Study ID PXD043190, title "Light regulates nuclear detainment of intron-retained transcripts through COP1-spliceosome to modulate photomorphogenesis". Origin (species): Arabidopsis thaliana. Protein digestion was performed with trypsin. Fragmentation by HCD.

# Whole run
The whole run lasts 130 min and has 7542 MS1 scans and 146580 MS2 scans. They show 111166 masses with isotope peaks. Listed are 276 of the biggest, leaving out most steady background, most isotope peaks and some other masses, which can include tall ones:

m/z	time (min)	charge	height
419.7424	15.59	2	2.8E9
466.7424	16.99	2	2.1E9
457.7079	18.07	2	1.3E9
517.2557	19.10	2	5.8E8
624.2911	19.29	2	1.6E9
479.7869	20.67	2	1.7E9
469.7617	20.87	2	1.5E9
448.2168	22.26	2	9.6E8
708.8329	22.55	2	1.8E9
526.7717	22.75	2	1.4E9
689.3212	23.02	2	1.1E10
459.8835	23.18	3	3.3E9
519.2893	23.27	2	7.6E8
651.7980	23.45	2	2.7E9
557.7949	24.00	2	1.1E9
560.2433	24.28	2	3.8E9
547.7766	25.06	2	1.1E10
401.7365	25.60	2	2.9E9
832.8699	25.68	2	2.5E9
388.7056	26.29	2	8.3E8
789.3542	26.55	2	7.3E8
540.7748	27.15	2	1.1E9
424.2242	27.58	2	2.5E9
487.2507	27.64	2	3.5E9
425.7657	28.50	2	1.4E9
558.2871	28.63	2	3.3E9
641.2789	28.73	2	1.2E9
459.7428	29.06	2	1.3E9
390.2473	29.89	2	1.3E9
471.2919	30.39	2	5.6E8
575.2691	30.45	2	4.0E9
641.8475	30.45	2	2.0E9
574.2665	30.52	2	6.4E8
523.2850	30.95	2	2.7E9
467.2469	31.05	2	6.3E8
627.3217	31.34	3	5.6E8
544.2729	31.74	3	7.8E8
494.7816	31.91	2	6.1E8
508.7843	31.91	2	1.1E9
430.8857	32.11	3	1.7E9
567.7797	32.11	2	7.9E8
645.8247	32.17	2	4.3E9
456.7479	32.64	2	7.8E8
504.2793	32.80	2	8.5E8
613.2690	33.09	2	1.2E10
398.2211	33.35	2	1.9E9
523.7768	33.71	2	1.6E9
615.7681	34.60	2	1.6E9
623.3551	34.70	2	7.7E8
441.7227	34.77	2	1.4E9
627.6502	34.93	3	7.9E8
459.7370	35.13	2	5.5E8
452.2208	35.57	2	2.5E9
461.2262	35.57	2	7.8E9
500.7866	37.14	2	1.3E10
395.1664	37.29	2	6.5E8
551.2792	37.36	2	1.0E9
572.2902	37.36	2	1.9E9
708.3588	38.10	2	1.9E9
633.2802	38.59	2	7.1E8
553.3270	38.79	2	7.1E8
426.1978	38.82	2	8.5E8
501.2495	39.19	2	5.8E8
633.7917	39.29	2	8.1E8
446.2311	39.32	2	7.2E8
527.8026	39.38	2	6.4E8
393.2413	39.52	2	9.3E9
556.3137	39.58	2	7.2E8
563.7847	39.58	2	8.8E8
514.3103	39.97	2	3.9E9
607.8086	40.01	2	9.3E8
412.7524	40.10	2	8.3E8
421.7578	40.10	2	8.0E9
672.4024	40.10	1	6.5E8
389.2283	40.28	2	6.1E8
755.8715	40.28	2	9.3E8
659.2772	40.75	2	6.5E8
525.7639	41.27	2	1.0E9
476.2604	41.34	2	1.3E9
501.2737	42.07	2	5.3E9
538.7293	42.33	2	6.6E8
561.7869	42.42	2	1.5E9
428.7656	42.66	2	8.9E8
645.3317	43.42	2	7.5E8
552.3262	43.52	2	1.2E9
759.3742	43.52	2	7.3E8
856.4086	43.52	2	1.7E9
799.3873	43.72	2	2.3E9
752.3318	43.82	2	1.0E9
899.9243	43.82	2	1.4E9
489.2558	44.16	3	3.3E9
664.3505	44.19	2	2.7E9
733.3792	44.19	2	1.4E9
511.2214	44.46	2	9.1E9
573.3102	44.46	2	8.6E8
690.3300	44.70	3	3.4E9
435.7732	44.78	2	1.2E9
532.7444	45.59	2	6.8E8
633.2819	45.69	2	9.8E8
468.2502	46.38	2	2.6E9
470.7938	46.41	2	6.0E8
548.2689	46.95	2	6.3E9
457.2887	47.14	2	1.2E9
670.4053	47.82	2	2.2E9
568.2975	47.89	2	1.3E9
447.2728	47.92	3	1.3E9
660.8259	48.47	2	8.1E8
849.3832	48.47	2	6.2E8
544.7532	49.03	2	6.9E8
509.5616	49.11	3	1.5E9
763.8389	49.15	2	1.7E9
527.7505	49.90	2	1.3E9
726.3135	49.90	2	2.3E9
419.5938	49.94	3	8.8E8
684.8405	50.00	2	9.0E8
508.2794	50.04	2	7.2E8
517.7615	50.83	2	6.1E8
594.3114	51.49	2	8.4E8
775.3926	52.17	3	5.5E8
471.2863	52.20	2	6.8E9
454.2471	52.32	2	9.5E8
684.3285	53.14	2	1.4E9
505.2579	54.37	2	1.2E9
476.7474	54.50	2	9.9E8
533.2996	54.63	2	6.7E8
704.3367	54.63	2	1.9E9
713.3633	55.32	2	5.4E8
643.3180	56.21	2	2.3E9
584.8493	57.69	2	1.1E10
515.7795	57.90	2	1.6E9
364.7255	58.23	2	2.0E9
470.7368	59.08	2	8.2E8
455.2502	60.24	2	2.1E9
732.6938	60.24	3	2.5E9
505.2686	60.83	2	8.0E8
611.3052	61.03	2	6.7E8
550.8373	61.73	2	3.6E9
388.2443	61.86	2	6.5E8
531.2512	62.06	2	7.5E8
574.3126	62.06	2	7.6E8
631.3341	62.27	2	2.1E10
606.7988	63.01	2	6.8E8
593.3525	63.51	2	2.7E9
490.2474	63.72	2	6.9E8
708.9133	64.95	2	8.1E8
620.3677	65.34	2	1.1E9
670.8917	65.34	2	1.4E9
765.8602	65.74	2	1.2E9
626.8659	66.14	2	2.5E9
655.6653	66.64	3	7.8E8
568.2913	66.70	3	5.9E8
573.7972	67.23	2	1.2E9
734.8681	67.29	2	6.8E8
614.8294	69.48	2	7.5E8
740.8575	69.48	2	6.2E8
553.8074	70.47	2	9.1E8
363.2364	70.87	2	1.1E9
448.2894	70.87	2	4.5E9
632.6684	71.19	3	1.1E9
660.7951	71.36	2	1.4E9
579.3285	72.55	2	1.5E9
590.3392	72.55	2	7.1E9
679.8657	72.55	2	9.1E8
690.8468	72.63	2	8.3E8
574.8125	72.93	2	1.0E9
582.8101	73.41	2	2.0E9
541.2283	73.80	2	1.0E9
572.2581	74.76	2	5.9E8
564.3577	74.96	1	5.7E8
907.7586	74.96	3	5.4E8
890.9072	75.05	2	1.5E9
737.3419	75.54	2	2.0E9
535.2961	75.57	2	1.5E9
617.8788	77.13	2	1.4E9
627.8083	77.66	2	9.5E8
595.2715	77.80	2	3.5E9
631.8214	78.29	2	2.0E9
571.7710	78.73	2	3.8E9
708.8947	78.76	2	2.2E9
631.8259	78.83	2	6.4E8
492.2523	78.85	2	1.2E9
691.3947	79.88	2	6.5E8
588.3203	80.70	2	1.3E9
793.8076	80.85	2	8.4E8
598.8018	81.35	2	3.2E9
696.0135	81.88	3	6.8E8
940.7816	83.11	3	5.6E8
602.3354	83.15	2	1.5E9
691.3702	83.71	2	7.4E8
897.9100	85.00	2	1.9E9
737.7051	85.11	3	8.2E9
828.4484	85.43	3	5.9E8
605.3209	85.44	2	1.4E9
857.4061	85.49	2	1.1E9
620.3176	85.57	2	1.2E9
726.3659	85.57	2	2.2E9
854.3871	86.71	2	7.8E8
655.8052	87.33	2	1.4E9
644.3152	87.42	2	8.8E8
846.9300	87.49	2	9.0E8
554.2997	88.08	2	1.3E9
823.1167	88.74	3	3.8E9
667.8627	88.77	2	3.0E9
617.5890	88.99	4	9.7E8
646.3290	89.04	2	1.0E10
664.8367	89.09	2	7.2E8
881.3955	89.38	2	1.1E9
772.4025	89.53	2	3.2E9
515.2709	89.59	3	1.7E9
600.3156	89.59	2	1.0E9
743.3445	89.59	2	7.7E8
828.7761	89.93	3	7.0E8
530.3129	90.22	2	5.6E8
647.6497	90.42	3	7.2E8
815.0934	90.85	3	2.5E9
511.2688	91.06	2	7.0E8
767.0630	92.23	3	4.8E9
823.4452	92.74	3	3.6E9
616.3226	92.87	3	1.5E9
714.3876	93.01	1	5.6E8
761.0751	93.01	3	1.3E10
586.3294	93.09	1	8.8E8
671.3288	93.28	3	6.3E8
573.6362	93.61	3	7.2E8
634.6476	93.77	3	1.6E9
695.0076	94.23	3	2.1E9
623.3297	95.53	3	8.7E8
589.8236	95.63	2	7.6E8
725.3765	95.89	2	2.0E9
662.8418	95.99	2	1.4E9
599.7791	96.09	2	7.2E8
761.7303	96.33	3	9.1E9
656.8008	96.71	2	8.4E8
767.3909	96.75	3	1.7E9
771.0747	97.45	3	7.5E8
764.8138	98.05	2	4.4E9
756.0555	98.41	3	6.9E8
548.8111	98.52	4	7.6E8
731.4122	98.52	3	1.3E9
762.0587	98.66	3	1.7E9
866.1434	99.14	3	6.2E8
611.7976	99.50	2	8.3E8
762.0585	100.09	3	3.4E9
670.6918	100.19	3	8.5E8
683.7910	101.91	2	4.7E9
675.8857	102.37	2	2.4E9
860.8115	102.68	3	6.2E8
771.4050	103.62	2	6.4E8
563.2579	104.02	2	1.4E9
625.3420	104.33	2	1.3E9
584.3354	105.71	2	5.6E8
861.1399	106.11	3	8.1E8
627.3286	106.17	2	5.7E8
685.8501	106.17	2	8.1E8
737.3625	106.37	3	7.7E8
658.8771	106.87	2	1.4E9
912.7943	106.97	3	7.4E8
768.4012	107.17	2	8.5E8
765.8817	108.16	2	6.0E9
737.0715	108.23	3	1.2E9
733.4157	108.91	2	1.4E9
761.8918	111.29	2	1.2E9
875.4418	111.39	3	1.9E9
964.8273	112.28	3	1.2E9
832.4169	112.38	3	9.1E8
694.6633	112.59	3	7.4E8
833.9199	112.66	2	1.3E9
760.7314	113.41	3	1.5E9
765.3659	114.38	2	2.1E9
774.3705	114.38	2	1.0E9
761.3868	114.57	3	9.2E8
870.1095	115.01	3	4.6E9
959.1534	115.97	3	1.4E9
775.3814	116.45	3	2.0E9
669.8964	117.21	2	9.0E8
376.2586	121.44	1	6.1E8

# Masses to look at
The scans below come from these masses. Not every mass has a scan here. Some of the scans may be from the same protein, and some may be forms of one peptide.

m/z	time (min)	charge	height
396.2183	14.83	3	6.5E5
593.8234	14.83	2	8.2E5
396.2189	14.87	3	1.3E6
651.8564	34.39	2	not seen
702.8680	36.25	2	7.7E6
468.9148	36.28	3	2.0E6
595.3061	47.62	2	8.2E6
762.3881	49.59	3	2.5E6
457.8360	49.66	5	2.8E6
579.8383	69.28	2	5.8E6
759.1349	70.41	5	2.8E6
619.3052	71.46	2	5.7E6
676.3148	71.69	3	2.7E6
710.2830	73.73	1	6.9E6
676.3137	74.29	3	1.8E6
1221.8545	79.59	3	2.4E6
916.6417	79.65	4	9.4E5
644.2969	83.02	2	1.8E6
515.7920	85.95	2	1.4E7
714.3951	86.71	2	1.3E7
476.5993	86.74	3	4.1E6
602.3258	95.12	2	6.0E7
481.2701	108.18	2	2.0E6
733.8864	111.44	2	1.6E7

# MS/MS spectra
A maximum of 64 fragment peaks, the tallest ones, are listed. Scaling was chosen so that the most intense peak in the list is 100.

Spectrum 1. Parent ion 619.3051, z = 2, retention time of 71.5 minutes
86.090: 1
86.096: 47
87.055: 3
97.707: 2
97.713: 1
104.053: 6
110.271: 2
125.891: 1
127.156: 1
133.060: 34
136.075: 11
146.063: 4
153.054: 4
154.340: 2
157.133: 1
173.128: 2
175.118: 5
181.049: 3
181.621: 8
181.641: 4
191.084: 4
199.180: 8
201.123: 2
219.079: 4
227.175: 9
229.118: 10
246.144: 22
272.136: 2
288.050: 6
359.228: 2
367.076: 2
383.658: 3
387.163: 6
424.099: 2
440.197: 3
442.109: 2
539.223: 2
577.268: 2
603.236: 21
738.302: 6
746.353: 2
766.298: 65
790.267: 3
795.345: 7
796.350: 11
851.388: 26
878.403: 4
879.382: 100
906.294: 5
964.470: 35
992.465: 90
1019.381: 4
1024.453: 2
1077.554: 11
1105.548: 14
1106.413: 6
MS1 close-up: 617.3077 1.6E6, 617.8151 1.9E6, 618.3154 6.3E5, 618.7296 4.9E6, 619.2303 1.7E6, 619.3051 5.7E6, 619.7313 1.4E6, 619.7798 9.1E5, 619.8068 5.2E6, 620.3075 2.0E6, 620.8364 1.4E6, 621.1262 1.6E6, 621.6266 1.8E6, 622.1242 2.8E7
Possible peptides: {"RDDSEYLLLN": "near certain, 99%"}
Fragment ions:
86.096 → immonium L/I
87.055 → immonium N
133.060 → y_1
136.075 → immonium Y
199.180 → internal LL-28
227.175 → internal LL
229.118 → y_2-17
246.144 → y_2
272.136 → b_2
359.228 → y_3
387.163 → b_3
440.197 → b_7^2
603.236 → b_5
738.302 → a_6
766.298 → b_6
851.388 → a_7
879.382 → b_7
964.470 → a_8
992.465 → b_8
1077.554 → a_9
1105.548 → b_9

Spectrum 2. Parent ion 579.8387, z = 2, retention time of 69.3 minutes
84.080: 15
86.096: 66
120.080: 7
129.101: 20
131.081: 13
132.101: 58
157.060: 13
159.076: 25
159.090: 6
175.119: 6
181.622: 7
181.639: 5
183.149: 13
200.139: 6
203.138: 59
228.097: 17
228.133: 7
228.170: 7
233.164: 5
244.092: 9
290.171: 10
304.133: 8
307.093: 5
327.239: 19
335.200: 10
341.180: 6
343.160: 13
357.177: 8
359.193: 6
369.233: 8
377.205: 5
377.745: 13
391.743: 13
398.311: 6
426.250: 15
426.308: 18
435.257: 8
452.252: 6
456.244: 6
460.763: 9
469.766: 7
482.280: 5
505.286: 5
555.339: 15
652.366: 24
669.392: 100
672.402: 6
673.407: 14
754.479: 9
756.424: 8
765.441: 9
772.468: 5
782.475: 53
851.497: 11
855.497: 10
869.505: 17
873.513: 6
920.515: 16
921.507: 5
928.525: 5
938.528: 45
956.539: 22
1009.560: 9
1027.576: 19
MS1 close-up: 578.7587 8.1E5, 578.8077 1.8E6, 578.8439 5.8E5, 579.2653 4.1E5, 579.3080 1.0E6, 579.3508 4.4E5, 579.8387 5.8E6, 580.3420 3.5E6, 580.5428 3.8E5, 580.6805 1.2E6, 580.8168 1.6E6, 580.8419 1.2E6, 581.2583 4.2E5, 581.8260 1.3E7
Possible peptides: {"KVVVENISSAL": "near certain, 99%"}
Fragment ions:
84.080 → immonium K-17
86.096 → immonium L/I
131.081 → internal SA-28
132.101 → y_1
159.076 → internal SA
200.139 → internal NI-28
203.138 → y_2
228.133 → internal NI
228.170 → b_2
244.092 → internal EN
290.171 → y_3
327.239 → b_3
335.200 → b_6^2
343.160 → internal VEN
357.177 → internal ENI
359.193 → y_4-18
377.205 → y_4
391.743 → b_7^2
398.311 → a_4
426.250 → b_8-18^2
426.308 → b_4
435.257 → b_8^2
456.244 → internal VENI
469.766 → b_9-18^2
505.286 → b_10-18^2
652.366 → b_6-17
669.392 → b_6
754.479 → a_7
765.441 → b_7-17
782.475 → b_7
851.497 → b_8-18
869.505 → b_8
938.528 → b_9-18
956.539 → b_9
1009.560 → b_10-18
1027.576 → b_10

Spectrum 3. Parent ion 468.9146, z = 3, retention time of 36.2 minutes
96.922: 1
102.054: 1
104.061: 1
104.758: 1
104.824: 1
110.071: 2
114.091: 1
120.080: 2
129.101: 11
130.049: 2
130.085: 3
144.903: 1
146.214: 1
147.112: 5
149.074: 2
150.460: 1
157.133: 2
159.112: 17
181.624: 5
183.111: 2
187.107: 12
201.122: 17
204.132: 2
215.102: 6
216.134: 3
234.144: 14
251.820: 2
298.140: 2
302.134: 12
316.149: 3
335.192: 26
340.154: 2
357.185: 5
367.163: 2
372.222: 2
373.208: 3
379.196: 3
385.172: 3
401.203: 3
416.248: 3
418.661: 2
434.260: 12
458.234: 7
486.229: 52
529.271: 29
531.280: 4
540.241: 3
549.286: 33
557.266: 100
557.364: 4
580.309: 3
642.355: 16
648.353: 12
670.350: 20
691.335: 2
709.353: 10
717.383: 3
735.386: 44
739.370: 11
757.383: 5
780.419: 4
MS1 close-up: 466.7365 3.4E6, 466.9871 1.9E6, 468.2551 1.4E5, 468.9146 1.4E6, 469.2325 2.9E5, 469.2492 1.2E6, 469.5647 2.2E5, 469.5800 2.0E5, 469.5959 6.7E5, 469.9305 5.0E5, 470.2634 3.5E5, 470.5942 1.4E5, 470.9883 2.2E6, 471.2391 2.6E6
Possible peptides: {"REAEAISVDVTSK": "near certain, 99%"}
Fragment ions:
102.054 → immonium E
129.101 → y_1-18
130.085 → y_1-17
147.112 → y_1
159.112 → internal SV-28
183.111 → internal IS-18
187.107 → internal SV
201.122 → internal IS
215.102 → internal VD
216.134 → y_2-18
234.144 → y_2
298.140 → internal DVT-18
302.134 → internal SVD
316.149 → internal DVT
335.192 → y_3
357.185 → b_3
379.196 → b_7^2
401.203 → internal EAIS
416.248 → y_4-18
434.260 → y_4
458.234 → a_4
486.229 → b_4
529.271 → a_5
531.280 → y_5-18
540.241 → b_5-17
549.286 → y_5
557.266 → b_5
642.355 → a_6
648.353 → y_6
670.350 → b_6
735.386 → y_7
739.370 → b_7-18
757.383 → b_7

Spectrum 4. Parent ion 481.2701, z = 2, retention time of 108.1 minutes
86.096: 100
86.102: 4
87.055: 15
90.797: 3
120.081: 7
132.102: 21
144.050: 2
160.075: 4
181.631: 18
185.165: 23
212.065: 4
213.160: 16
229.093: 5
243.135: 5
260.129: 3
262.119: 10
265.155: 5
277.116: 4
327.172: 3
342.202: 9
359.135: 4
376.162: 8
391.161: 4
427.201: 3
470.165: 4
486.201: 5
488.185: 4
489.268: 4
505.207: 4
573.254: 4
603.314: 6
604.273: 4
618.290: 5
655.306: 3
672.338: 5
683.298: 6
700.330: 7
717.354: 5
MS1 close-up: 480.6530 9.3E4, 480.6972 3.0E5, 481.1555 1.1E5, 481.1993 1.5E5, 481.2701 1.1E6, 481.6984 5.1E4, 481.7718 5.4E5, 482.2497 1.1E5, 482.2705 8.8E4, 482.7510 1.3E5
Possible peptides: {"VLEFNNLL": "near certain, 99%"}
Fragment ions:
86.096 → immonium L/I
87.055 → immonium N
120.081 → immonium F
132.102 → y_1
185.165 → a_2
213.160 → b_2
229.093 → internal NN
243.135 → internal LE
262.119 → internal FN
277.116 → internal EF
342.202 → b_3
376.162 → internal FNN
391.161 → internal EFN
489.268 → b_4
603.314 → b_5
700.330 → b_6-17
717.354 → b_6

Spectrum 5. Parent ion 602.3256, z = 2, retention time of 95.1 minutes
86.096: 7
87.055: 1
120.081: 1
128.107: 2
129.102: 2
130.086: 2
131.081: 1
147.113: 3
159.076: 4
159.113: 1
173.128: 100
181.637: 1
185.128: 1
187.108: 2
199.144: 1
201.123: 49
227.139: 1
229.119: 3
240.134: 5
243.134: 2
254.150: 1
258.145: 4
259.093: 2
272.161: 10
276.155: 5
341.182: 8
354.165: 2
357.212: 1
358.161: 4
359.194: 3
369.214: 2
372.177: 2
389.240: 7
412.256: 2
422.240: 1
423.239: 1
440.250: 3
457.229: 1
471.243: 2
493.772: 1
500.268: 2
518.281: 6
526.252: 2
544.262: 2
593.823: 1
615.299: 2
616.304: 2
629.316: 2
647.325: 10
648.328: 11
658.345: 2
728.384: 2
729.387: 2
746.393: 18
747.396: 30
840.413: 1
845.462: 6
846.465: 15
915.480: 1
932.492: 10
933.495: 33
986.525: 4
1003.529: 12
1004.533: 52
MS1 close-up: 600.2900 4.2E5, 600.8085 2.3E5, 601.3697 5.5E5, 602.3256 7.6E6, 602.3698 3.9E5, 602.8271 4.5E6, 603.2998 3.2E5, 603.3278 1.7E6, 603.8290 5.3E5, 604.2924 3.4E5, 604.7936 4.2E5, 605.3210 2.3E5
Possible peptides: {"SLASVVEELEK": "near certain, 99%"}
Fragment ions:
86.096 → immonium L/I
129.102 → y_1-18
130.086 → y_1-17
131.081 → internal AS-28
147.113 → y_1
159.076 → internal AS
159.113 → internal SV-28
173.128 → a_2
185.128 → internal LA
187.108 → internal SV
199.144 → internal VV
201.123 → b_2
229.119 → internal VE
243.134 → internal EL
254.150 → b_3-18
258.145 → y_2-18
259.093 → internal EE
272.161 → b_3
276.155 → y_2
341.182 → b_4-18
354.165 → internal EEL-18
357.212 → internal ASVV
358.161 → internal VEE
359.194 → b_4
372.177 → internal EEL
389.240 → y_3
423.239 → y_7^2
440.250 → b_5-18
457.229 → internal VVEE
471.243 → internal VEEL
500.268 → y_4-18
518.281 → y_4
629.316 → y_5-18
647.325 → y_5
728.384 → y_6-18
746.393 → y_6
845.462 → y_7
932.492 → y_8
1003.529 → y_9

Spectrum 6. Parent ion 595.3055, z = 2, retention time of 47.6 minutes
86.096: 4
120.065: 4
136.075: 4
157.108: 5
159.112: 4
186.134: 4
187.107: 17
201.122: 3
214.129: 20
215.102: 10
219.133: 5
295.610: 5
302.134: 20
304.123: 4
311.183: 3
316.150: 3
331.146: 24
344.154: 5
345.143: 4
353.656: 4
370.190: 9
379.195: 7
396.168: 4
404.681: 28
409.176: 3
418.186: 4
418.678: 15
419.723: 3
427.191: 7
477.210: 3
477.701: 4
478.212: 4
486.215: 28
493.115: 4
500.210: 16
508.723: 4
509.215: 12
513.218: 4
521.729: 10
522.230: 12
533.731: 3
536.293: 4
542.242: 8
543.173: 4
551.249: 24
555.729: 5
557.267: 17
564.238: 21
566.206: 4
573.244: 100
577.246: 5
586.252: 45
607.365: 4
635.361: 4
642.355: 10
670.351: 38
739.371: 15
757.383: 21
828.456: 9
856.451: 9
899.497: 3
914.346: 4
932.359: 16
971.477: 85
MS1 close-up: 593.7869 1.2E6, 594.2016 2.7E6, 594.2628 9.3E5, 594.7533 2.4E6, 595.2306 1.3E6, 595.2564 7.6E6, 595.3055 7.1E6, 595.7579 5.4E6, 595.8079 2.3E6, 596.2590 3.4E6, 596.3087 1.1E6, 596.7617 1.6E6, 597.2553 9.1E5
Relative to scan 3, this peptide measures about 215.13 Da lighter. Shared peaks include that scan's b_5, b_6, b_7 and b_7^2. Shifted by that mass: that scan's y_3 to 120.065 (y_1 here), y_4 to 219.133 (y_2 here).
Possible peptides: {"REAEAISVDVT": "near certain, 99%"}
Fragment ions:
86.096 → immonium L/I
120.065 → y_1
201.122 → y_2-18
219.133 → y_2
302.134 → internal SVD
316.150 → y_3-18
370.190 → b_7-18^2
379.195 → b_7^2
419.723 → b_8-18^2
557.267 → b_5
642.355 → a_6
670.351 → b_6
739.371 → b_7-18
757.383 → b_7
828.456 → a_8
856.451 → b_8
971.477 → b_9

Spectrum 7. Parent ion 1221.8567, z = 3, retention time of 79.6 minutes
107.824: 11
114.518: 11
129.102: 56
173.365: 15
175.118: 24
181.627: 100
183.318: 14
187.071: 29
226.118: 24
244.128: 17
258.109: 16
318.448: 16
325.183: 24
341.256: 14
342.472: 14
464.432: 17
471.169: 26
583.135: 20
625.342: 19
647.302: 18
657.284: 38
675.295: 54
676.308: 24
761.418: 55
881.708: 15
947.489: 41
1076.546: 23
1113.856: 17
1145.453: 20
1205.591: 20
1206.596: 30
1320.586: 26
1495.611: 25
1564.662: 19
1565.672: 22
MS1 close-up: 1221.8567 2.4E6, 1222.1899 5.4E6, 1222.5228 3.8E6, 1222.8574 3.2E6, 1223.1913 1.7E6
Possible peptides: {"GESSDKAPEEDPVQEKEEDDEDEEWGSLESLR": "very likely, 90%"}
Fragment ions:
175.118 → y_1
187.071 → b_2
244.128 → y_4-17^2
258.109 → internal QE
325.183 → internal PVQ
471.169 → internal PEED
657.284 → b_7-18
675.295 → b_7
761.418 → y_7
947.489 → y_8
1076.546 → y_9
1145.453 → b_11
1205.591 → y_10
1320.586 → y_11
1564.662 → y_13
1565.672 → y_13 13C

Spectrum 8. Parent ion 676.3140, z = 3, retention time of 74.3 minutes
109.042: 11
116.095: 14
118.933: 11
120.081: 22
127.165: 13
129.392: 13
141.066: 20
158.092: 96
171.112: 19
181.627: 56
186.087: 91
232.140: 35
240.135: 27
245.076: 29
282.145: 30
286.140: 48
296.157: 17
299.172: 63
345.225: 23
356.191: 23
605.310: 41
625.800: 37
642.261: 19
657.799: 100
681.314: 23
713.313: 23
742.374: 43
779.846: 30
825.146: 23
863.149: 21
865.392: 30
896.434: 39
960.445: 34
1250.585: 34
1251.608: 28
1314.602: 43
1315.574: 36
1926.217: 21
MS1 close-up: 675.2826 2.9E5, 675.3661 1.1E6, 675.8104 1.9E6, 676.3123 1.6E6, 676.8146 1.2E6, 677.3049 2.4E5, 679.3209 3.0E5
Possible peptides: {"NALGIDEPDAAAM[Oxidation]HMEIGR": "near certain, 99%"}
Fragment ions:
158.092 → a_2
171.112 → internal LG
186.087 → b_2
232.140 → y_2
245.076 → internal DE
282.145 → b_3-17
286.140 → internal GID
299.172 → b_3
345.225 → y_3
356.191 → b_4
605.310 → y_5
625.800 → y_12-64^2
657.799 → y_12^2
713.313 → y_13-18^2
742.374 → y_6
779.846 → y_14^2
960.445 → y_8
1314.602 → y_12

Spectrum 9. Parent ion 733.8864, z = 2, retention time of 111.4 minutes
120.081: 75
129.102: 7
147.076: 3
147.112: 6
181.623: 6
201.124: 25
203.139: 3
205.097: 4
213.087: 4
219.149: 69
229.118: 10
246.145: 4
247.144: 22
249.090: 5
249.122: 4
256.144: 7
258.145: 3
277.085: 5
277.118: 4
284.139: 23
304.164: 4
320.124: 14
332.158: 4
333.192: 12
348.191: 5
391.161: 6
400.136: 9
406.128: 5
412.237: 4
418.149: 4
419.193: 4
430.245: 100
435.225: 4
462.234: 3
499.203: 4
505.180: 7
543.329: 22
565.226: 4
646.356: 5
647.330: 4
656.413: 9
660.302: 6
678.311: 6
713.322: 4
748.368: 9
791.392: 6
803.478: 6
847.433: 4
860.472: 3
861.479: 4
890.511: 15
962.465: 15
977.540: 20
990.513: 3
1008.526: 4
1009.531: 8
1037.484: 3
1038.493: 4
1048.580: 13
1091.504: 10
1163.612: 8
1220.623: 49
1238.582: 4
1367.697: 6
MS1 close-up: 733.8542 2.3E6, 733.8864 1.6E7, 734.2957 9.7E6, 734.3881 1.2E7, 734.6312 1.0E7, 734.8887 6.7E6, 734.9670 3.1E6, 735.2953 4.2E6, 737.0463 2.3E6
Possible peptides: {"VFGDASSFLLPWK": "near certain, 99%"}
Fragment ions:
120.081 → immonium F
129.102 → y_1-18
147.112 → y_1
205.097 → internal FG
219.149 → a_2
247.144 → b_2
256.144 → internal PW-28
284.139 → internal PW
304.164 → b_3
320.124 → internal FGD
333.192 → y_2
348.191 → internal SFL
391.161 → internal FGDA
419.193 → b_4
430.245 → y_3
435.225 → internal SSFL
543.329 → y_4
656.413 → y_5
803.478 → y_6
890.511 → y_7
977.540 → y_8
1048.580 → y_9
1163.612 → y_10
1220.623 → y_11
1367.697 → y_12

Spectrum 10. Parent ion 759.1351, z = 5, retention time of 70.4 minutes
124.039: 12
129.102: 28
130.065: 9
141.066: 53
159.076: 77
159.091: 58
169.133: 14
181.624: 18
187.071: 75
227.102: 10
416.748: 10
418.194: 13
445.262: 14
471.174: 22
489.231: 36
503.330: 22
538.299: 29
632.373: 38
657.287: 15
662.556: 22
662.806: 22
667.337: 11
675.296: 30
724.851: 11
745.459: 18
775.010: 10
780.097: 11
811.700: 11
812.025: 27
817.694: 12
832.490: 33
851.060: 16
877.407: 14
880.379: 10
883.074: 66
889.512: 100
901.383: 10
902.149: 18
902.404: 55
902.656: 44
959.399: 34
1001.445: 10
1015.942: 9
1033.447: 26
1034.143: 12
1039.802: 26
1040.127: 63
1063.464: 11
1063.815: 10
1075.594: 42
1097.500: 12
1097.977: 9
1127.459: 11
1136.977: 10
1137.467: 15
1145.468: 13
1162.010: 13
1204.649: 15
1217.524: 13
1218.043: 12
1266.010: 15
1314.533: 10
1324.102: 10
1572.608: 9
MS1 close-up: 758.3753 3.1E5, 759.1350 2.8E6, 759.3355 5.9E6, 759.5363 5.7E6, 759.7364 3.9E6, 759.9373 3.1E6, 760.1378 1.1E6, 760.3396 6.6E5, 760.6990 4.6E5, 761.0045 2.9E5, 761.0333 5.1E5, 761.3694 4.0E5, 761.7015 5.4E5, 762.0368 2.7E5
Relative to scan 7, the neutral mass is about 128.09 Da heavier. Recurring here: that scan's b_2, b_7 and b_11. Moved by the same mass: that scan's y_7 to 889.512 (y_8 here), y_8 to 1075.594 (y_9 here), y_9 to 1204.649 (y_10 here).
Possible peptides: {"GESSDKAPEEDPVQEKEEDDEDEEWGSLESLRK": "near certain, 99%"}
Fragment ions:
129.102 → y_1-18
159.076 → a_2
159.091 → immonium W
187.071 → b_2
227.102 → internal PE
416.748 → y_7^2
418.194 → internal SSDK
445.262 → y_8^2
471.174 → internal PEED
503.330 → y_4
538.299 → y_9^2
632.373 → y_5
657.287 → b_7-18
667.337 → y_11^2
675.296 → b_7
724.851 → y_12^2
745.459 → y_6
775.010 → y_19^3
817.694 → y_20^3
832.490 → y_7
883.074 → y_22^3
889.512 → y_8
901.383 → b_9
1033.447 → y_17^2
1039.802 → y_26^3
1040.127 → y_26^3 13C
1063.464 → y_27^3
1075.594 → y_9
1097.500 → y_18^2
1127.459 → b_11-18
1145.468 → b_11
1162.010 → y_19^2
1204.649 → y_10
1217.524 → y_20-17^2
1324.102 → y_22^2

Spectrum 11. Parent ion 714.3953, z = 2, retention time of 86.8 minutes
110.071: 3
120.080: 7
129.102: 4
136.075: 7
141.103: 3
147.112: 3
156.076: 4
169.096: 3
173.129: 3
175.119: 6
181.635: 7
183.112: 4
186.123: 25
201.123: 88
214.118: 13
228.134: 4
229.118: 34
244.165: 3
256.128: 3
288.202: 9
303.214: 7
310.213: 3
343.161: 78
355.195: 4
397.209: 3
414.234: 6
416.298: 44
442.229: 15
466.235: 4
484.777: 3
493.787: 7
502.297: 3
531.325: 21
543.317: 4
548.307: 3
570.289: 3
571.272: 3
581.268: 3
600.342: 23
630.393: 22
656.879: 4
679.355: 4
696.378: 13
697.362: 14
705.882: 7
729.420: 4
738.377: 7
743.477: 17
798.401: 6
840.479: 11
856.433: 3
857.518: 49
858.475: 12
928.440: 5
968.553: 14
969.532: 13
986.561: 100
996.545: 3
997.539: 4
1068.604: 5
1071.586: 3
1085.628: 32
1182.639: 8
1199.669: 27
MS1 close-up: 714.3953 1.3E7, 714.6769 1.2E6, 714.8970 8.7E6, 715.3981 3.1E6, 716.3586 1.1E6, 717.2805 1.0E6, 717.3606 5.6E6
Possible peptides: {"DINVENLVDLRK": "near certain, 99%"}
Fragment ions:
129.102 → y_1-18
147.112 → y_1
186.123 → internal NV-28
201.123 → a_2
214.118 → internal NV
228.134 → internal IN
229.118 → b_2
303.214 → y_2
343.161 → b_3
414.234 → a_4
416.298 → y_3
442.229 → b_4
484.777 → y_8-18^2
493.787 → y_8^2
531.325 → y_4
543.317 → y_9^2
571.272 → b_5
600.342 → y_10^2
630.393 → y_5
656.879 → y_11^2
705.882 → precursor-17^2
743.477 → y_6
798.401 → b_7
857.518 → y_7
968.553 → y_8-18
969.532 → y_8-17
986.561 → y_8
1068.604 → y_9-17
1085.628 → y_9
1182.639 → y_10-17
1199.669 → y_10

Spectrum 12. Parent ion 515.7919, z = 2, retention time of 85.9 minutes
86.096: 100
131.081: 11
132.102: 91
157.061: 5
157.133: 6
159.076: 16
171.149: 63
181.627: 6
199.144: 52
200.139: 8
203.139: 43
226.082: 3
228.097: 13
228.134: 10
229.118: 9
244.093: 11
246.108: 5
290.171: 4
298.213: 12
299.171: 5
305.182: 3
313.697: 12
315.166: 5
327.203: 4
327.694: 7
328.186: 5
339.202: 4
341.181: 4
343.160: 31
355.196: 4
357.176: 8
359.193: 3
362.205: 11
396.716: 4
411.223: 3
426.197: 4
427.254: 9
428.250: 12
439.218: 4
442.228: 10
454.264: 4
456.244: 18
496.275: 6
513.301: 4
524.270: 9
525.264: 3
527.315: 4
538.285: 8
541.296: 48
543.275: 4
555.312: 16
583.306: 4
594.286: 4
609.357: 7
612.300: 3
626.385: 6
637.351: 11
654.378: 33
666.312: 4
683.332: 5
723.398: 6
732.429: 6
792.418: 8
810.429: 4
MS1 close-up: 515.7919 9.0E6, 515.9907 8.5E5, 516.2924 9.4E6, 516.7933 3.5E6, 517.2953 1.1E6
Compared with scan 2, the neutral mass is about 128.09 Da lighter. Recurring here: that scan's y_1, y_2 and y_3. Moved by the same mass: that scan's b_3 to 199.144 (b_2 here), b_4 to 298.213 (b_3 here), b_6 to 541.296 (b_5 here), b_7 to 654.378 (b_6 here).
Possible peptides: {"VVVENISSAL": "near certain, 99%"}
Fragment ions:
86.096 → immonium L/I
131.081 → internal SA-28
132.102 → y_1
159.076 → internal SA
171.149 → a_2
199.144 → b_2
200.139 → internal NI-28
203.139 → y_2
226.082 → internal EN-18
228.097 → internal SSA-18
228.134 → internal NI
229.118 → internal VE
244.093 → internal EN
246.108 → internal SSA
290.171 → y_3
298.213 → b_3
315.166 → internal NIS
328.186 → internal VVE
343.160 → internal VEN
357.176 → internal ENI
359.193 → y_4-18
427.254 → b_4
442.228 → internal VVEN
456.244 → internal VENI
513.301 → a_5
524.270 → b_5-17
541.296 → b_5
626.385 → a_6
637.351 → b_6-17
654.378 → b_6
723.398 → b_7-18
810.429 → b_8-18

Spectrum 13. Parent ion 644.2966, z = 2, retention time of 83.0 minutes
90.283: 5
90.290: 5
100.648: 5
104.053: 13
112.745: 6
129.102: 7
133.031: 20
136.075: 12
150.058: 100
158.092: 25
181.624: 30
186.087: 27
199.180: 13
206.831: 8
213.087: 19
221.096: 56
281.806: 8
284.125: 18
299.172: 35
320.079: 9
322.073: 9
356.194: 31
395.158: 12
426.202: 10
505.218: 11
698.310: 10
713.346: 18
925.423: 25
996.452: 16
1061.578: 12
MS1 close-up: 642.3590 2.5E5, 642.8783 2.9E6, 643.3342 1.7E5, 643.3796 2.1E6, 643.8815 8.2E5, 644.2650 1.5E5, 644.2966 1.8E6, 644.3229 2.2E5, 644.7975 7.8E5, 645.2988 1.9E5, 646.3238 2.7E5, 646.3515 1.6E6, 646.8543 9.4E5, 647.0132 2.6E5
Against scan 8, the neutral mass is about 739.34 Da lighter. The peaks in common include that scan's b_2, b_3 and b_4.
Possible peptides: {"NALGIDEPDAAAM": "near certain, 99%"}
Fragment ions:
104.053 → immonium M
150.058 → y_1
158.092 → a_2
186.087 → b_2
213.087 → internal PD
221.096 → y_2
284.125 → internal PDA
299.172 → b_3
356.194 → b_4
713.346 → b_7
925.423 → b_9
996.452 → b_10

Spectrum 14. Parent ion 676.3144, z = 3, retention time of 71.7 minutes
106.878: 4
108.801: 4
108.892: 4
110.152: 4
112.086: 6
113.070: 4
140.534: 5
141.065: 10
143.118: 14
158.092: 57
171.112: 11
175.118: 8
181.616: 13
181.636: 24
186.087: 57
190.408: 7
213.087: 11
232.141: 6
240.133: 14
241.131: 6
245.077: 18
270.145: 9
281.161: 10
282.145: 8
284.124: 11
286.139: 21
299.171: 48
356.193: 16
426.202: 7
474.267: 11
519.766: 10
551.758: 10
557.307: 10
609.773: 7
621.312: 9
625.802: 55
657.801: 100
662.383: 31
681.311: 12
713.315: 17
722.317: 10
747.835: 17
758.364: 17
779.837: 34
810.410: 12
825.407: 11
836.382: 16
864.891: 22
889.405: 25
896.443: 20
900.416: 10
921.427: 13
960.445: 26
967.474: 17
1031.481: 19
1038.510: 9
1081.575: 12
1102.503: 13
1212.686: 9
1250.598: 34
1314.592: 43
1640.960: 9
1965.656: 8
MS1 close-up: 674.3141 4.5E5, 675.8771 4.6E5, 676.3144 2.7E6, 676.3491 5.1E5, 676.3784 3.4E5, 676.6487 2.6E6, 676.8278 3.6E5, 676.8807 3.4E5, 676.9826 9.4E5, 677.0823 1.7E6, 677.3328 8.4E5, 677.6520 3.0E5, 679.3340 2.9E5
The same precursor as scan 8, but 3 min earlier. A modification may sit on another residue here, which would move the fragments between the two sites. Recurring here: scan 8's b_2, b_3, b_4, y_2, y_8, y_12, y_12^2 and y_14^2.
Possible peptides: {"NALGIDEPDAAAMHM[Oxidation]EIGR": "near certain, 99%"}
Fragment ions:
112.086 → immonium R-17
143.118 → internal LG-28
158.092 → a_2
171.112 → internal LG
175.118 → y_1
186.087 → b_2
213.087 → internal PD
232.141 → y_2
245.077 → internal DE
281.161 → b_3-18
282.145 → b_3-17
284.124 → internal PDA
286.139 → internal GID
299.171 → b_3
356.193 → b_4
426.202 → internal PDAAA
474.267 → y_4
551.758 → y_10^2
557.307 → y_5-64
621.312 → y_5
625.802 → y_12-64^2
657.801 → y_12^2
713.315 → y_13-18^2
722.317 → y_13^2
747.835 → y_14-64^2
758.364 → y_6
779.837 → y_14^2
810.410 → b_8
825.407 → y_7-64
836.382 → y_15^2
864.891 → y_16^2
889.405 → y_7
896.443 → y_8-64
921.427 → y_17^2
960.445 → y_8
967.474 → y_9-64
1031.481 → y_9
1038.510 → y_10-64
1102.503 → y_10
1250.598 → y_12-64
1314.592 → y_12

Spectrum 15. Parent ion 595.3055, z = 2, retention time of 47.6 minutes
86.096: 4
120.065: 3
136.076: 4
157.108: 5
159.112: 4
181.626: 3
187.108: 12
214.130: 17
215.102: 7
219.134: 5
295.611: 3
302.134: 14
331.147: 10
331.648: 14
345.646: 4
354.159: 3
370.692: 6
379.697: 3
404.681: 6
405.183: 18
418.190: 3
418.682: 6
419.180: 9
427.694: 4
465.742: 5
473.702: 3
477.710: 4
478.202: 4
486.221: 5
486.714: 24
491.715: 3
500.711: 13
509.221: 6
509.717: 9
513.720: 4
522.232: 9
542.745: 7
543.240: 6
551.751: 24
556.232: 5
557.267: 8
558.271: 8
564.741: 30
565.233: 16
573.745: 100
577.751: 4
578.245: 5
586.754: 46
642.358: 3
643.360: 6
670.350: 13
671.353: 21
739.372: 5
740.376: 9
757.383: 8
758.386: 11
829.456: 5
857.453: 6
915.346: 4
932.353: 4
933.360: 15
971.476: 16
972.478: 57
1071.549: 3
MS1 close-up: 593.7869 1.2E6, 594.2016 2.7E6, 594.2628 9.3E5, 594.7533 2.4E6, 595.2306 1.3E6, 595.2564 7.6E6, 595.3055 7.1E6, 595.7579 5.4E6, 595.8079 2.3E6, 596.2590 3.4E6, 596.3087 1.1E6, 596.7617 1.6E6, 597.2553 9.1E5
The same precursor as scan 6 and at about the same time. Recurring here: that scan's b_5, b_6, b_7, b_9, y_1 and y_2.
Possible peptides: {"REAEAISVDVT": "very likely, 85%"}
Fragment ions:
86.096 → immonium L/I
120.065 → y_1
219.134 → y_2
557.267 → b_5
642.358 → a_6
670.350 → b_6
739.372 → b_7-18
757.383 → b_7
971.476 → b_9

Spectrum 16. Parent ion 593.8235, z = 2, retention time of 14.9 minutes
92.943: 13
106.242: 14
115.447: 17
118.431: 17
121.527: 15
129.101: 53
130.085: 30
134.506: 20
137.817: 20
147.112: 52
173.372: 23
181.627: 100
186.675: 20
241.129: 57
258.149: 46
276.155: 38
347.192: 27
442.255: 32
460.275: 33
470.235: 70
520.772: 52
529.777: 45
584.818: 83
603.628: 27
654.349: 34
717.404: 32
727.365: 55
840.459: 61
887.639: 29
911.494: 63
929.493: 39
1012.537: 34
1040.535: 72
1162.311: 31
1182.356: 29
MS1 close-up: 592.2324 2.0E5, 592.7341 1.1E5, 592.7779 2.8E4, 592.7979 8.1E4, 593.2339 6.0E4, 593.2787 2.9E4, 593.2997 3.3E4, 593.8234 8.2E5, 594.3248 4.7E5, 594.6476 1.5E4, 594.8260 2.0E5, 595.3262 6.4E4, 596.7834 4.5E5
Possible peptides: {"TRPDKELAEK": "near certain, 99%"}
Fragment ions:
129.101 → y_1-18
130.085 → y_1-17
147.112 → y_1
241.129 → b_2-17
276.155 → y_2
347.192 → y_3
460.275 → y_4
470.235 → b_4
520.772 → b_9^2
584.818 → precursor-18^2
654.349 → internal PDKELA
727.365 → b_6
840.459 → b_7
911.494 → b_8
929.493 → y_8
1012.537 → a_9
1040.535 → b_9

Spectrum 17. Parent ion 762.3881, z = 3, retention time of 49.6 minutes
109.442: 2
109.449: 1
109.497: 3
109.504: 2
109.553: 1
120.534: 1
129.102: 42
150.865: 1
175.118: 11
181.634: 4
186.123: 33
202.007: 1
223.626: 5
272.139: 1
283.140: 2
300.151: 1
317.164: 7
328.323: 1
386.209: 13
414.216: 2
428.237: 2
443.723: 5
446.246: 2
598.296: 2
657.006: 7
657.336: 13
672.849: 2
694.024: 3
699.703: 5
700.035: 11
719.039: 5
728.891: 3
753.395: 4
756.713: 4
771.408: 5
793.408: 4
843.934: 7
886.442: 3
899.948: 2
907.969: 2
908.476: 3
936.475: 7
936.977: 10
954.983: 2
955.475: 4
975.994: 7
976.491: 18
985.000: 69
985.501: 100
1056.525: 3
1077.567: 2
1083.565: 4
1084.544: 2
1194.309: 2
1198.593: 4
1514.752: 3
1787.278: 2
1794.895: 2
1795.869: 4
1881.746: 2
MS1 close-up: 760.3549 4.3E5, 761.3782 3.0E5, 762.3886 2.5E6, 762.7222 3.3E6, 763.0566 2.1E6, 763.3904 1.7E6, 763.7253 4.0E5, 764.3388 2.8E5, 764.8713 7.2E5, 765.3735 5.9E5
Possible peptides: {"MGKPGQTEITLKDDLPDRDR": "near certain, 99%"}
Fragment ions:
175.118 → y_1
223.626 → y_3^2
272.139 → y_2-18
283.140 → internal PGQ
300.151 → b_6^2
317.164 → b_3
386.209 → y_6^2
414.216 → b_4
428.237 → y_3-18
443.723 → y_7^2
446.246 → y_3
657.006 → y_17^3
657.336 → y_17^3 13C
699.703 → y_18^3
700.035 → y_18^3 13C
728.891 → y_12^2
753.395 → y_6-18
756.713 → precursor-17^3
771.408 → y_6
793.408 → y_13^2
843.934 → y_14^2
886.442 → y_7
907.969 → y_15^2
908.476 → y_15^2 13C
936.475 → y_16^2
936.977 → y_16^2 13C
975.994 → y_17-18^2
976.491 → y_17-17^2
985.000 → y_17^2
985.501 → y_17^2 13C
1077.567 → y_19^2
1514.752 → b_14

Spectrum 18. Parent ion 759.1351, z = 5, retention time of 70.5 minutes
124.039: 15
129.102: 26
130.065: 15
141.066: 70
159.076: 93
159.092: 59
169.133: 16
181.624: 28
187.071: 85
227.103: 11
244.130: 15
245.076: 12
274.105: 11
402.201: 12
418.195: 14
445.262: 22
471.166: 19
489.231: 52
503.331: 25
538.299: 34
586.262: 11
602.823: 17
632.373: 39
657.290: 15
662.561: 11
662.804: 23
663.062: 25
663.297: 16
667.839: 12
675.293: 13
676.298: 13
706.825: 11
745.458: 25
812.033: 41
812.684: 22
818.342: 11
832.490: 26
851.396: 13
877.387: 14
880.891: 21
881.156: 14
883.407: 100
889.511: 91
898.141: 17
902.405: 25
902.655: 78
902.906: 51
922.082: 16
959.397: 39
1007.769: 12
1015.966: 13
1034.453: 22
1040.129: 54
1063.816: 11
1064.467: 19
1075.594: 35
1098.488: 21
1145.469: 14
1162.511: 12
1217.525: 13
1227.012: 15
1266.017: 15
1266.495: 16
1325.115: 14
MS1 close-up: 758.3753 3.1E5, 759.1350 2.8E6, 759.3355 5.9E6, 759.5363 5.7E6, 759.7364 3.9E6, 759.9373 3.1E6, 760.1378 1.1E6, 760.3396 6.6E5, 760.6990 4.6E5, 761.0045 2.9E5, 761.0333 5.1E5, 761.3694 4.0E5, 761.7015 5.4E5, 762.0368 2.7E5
The same precursor as scan 10 and at about the same time. Recurring here: that scan's y_4, y_5, y_6, y_7, y_8, y_8^2, y_9 and y_9^2.
Possible peptides: {"GESSDKAPEEDPVQEKEEDDEDEEWGSLESLRK": "very likely, 90%"}
Fragment ions:
129.102 → y_1-18
159.076 → a_2
159.092 → immonium W
187.071 → b_2
274.105 → b_3
402.201 → internal SDKA
418.195 → internal SSDK
445.262 → y_8^2
503.331 → y_4
538.299 → y_9^2
602.823 → y_10^2
632.373 → y_5
657.290 → b_7-18
675.293 → b_7
745.458 → y_6
832.490 → y_7
889.511 → y_8
1075.594 → y_9
1145.469 → b_11
1217.525 → y_20-17^2

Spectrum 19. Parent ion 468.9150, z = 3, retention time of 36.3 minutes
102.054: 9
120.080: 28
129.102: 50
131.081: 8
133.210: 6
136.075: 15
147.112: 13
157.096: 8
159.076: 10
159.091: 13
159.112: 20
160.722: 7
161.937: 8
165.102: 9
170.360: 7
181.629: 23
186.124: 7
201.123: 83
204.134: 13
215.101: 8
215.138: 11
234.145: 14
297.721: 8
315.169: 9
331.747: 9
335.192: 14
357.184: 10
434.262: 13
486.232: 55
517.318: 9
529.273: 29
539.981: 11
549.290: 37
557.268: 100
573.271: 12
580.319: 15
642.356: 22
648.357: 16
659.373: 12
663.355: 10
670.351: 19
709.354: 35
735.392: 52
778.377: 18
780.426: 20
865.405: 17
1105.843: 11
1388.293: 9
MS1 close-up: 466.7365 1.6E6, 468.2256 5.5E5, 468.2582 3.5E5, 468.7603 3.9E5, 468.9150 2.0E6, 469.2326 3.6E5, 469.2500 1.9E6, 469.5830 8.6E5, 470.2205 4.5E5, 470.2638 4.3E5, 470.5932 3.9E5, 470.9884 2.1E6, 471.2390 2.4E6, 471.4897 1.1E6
The same precursor as scan 3 and at about the same time. The peaks in common include scan 3's b_6, y_1, y_2, y_3, y_4, y_5, y_6 and y_7.
Possible peptides: {"REAEAISVDVTSK": "near certain, 99%"}
Fragment ions:
102.054 → immonium E
129.102 → y_1-18
147.112 → y_1
234.145 → y_2
335.192 → y_3
357.184 → b_3
434.262 → y_4
486.232 → b_4
529.273 → a_5
549.290 → y_5
557.268 → b_5
642.356 → a_6
648.357 → y_6
670.351 → b_6
735.392 → y_7

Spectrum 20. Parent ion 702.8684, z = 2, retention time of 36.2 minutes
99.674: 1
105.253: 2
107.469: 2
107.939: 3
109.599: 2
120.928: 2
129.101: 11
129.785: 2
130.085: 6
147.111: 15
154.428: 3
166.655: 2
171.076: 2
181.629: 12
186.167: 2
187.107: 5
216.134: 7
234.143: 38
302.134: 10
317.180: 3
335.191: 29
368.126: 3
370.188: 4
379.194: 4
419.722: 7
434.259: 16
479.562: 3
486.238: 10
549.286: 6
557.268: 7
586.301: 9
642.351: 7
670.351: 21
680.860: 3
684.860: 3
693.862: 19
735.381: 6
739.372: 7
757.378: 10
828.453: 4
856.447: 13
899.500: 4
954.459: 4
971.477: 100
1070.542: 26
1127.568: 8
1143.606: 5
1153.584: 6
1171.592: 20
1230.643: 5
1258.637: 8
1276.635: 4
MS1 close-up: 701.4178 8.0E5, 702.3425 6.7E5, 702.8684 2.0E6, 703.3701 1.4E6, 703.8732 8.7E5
The same neutral mass as scan 3, at another charge and at about the same time. Shared peaks include scan 3's b_7, b_7^2, y_1, y_2, y_3, y_4, y_5 and y_7.
Possible peptides: {"REAEAISVDVTSK": "near certain, 99%"}
Fragment ions:
129.101 → y_1-18
130.085 → y_1-17
147.111 → y_1
187.107 → internal SV
216.134 → y_2-18
234.143 → y_2
302.134 → internal SVD
317.180 → y_3-18
335.191 → y_3
370.188 → b_7-18^2
379.194 → b_7^2
419.722 → b_8-18^2
434.259 → y_4
549.286 → y_5
557.268 → b_5
586.301 → b_11^2
642.351 → a_6
670.351 → b_6
693.862 → precursor-18^2
735.381 → y_7
739.372 → b_7-18
757.378 → b_7
828.453 → a_8
856.447 → b_8
954.459 → b_9-17
971.477 → b_9
1070.542 → b_10
1153.584 → b_11-18
1171.592 → b_11
1258.637 → b_12

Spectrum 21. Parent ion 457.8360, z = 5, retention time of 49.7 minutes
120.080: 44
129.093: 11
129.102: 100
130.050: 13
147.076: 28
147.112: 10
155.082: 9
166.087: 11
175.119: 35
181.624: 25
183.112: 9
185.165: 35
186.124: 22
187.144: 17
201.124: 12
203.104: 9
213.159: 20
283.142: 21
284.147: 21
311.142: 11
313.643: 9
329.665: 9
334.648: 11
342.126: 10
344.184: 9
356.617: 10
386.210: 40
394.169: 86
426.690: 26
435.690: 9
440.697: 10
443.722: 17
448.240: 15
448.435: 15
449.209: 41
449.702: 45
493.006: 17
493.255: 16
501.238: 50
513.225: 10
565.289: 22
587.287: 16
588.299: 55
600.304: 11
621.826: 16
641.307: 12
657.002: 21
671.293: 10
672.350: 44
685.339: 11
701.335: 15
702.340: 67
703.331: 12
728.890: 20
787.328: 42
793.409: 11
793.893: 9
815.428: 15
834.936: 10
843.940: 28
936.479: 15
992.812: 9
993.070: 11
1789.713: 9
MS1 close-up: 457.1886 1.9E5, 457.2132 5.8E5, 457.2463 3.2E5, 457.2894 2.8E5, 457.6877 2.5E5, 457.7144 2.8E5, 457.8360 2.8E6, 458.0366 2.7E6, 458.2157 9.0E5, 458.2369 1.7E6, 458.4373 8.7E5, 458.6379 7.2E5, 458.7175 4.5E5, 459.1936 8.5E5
Same neutral mass as scan 17, at another charge and at about the same time. The peaks in common include scan 17's y_1, y_6^2, y_7^2, y_12^2, y_13^2, y_14^2, y_16^2 and y_17^3.
Possible peptides: {"MGKPGQTEITLKDDLPDRDR": "near certain, 99%"}
Fragment ions:
175.119 → y_1
283.142 → internal PGQ
329.665 → y_5^2
344.184 → internal TEI
386.210 → y_6^2
443.722 → y_7^2
501.238 → y_8^2
565.289 → y_9^2
621.826 → y_10^2
641.307 → y_5-17
657.002 → y_17^3
672.350 → y_11^2
728.890 → y_12^2
793.409 → y_13^2
834.936 → y_14-18^2
843.940 → y_14^2
936.479 → y_16^2

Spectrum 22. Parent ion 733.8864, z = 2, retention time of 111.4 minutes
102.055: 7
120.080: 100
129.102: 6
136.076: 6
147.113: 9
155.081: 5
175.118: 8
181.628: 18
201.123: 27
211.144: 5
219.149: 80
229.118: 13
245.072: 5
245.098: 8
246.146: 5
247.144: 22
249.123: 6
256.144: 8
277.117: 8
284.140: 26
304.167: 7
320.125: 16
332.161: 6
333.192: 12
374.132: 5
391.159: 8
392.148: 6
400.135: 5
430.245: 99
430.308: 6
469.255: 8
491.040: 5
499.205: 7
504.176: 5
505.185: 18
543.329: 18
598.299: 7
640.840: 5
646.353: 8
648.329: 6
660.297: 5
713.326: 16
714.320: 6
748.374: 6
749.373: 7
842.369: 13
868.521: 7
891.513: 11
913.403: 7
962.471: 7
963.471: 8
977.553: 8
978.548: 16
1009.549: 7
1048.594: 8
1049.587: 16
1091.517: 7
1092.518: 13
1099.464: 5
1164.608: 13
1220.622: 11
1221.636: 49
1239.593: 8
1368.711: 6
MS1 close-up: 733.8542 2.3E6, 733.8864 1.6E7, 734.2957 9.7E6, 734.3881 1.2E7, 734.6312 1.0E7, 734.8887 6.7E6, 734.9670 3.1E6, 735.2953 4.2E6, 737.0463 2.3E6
Same precursor as scan 9 and at about the same time. Shared peaks include scan 9's b_3, y_1, y_2, y_3, y_4, y_8, y_9 and y_11.
Possible peptides: {"VFGDASSFLLPWK": "near certain, 99%"}
Fragment ions:
120.080 → immonium F
129.102 → y_1-18
147.113 → y_1
211.144 → internal LP
219.149 → a_2
247.144 → b_2
256.144 → internal PW-28
284.140 → internal PW
304.167 → b_3
320.125 → internal FGD
333.192 → y_2
391.159 → internal FGDA
430.245 → y_3
543.329 → y_4
977.553 → y_8
1048.594 → y_9
1220.622 → y_11

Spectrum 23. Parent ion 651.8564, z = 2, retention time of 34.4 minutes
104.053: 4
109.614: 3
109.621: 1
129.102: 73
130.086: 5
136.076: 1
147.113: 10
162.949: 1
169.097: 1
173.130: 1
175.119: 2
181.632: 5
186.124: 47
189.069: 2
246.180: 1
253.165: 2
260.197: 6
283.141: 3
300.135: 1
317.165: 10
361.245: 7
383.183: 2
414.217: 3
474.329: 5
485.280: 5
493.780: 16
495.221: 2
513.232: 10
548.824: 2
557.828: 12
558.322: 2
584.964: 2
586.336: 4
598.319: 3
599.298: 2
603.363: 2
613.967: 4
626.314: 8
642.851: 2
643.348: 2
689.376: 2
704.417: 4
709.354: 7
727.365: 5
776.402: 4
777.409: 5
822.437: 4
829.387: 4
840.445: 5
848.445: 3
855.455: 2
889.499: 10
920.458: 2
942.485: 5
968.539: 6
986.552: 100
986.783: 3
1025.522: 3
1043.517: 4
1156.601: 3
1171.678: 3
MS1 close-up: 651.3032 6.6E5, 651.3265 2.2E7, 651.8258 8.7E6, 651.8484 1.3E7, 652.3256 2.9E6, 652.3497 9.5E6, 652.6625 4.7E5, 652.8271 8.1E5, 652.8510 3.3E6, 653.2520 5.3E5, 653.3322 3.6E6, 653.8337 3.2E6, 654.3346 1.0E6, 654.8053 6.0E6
Compared with scan 17, this peptide measures about 982.44 Da lighter. Shared peaks include that scan's b_3 and b_4. Shifted by that mass, divided by the ion's charge: scan 17's y_17^2 to 493.780 (y_9^2 here), y_19^2 to 586.336 (y_11^2 here).
Possible peptides: {"MGKPGQTEITLK": "near certain, 99%"}
Fragment ions:
104.053 → immonium M
129.102 → y_1-18
130.086 → y_1-17
147.113 → y_1
186.124 → internal GK
189.069 → b_2
260.197 → y_2
283.141 → internal PGQ
300.135 → b_3-17
317.165 → b_3
361.245 → y_3
414.217 → b_4
474.329 → y_4
493.780 → y_9^2
513.232 → internal PGQTE
548.824 → y_10-18^2
557.828 → y_10^2
586.336 → y_11^2
599.298 → b_6
626.314 → internal PGQTEI
642.851 → precursor-18^2
643.348 → precursor-17^2
704.417 → y_6
829.387 → b_8
889.499 → y_8
968.539 → y_9-18
986.552 → y_9
1043.517 → b_10
1156.601 → b_11
1171.678 → y_11

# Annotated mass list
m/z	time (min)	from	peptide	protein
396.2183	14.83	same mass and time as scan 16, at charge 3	TRPDKELAEK	TIC110
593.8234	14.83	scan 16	TRPDKELAEK	TIC110
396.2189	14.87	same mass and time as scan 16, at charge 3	TRPDKELAEK	TIC110
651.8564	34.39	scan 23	MGKPGQTEITLK	TIC110
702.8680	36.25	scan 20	REAEAISVDVTSK	TIC110
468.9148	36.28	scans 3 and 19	REAEAISVDVTSK	TIC110
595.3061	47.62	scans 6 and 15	REAEAISVDVT	TIC110
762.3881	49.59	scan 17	MGKPGQTEITLKDDLPDRDR	TIC110
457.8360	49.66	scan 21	MGKPGQTEITLKDDLPDRDR	TIC110
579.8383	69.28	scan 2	KVVVENISSAL	TIC110
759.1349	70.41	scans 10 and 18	GESSDKAPEEDPVQEKEEDDEDEEWGSLESLRK	TIC110
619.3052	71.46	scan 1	RDDSEYLLLN	TIC110
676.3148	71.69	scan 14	NALGIDEPDAAAMHM[Oxidation]EIGR	TIC110
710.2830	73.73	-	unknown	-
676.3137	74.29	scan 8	NALGIDEPDAAAM[Oxidation]HMEIGR	TIC110
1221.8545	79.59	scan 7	GESSDKAPEEDPVQEKEEDDEDEEWGSLESLR	TIC110
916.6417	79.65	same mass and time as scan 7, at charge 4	GESSDKAPEEDPVQEKEEDDEDEEWGSLESLR	TIC110
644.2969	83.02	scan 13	NALGIDEPDAAAM	TIC110
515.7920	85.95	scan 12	VVVENISSAL	TIC110
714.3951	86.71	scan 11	DINVENLVDLRK	TIC110
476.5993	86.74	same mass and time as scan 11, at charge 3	DINVENLVDLRK	TIC110
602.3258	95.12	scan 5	SLASVVEELEK	TIC110
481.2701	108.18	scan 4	VLEFNNLL	TIC110
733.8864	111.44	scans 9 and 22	VFGDASSFLLPWK	TIC110

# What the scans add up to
- Scans 1, 2, 3, 4, 5, 6, 7, 8, 9, 10, 11, 12, 13, 14, 15, 16, 17, 18, 19, 20, 21, 22 and 23: 16 peptides of Protein TIC110, chloroplastic (TIC110, Q8LPR9). These scans cover residues 221-239, 271-283, 315-326, 348-358, 370-388, 460-472, 655-717 and 746-755 of its 1016 residues.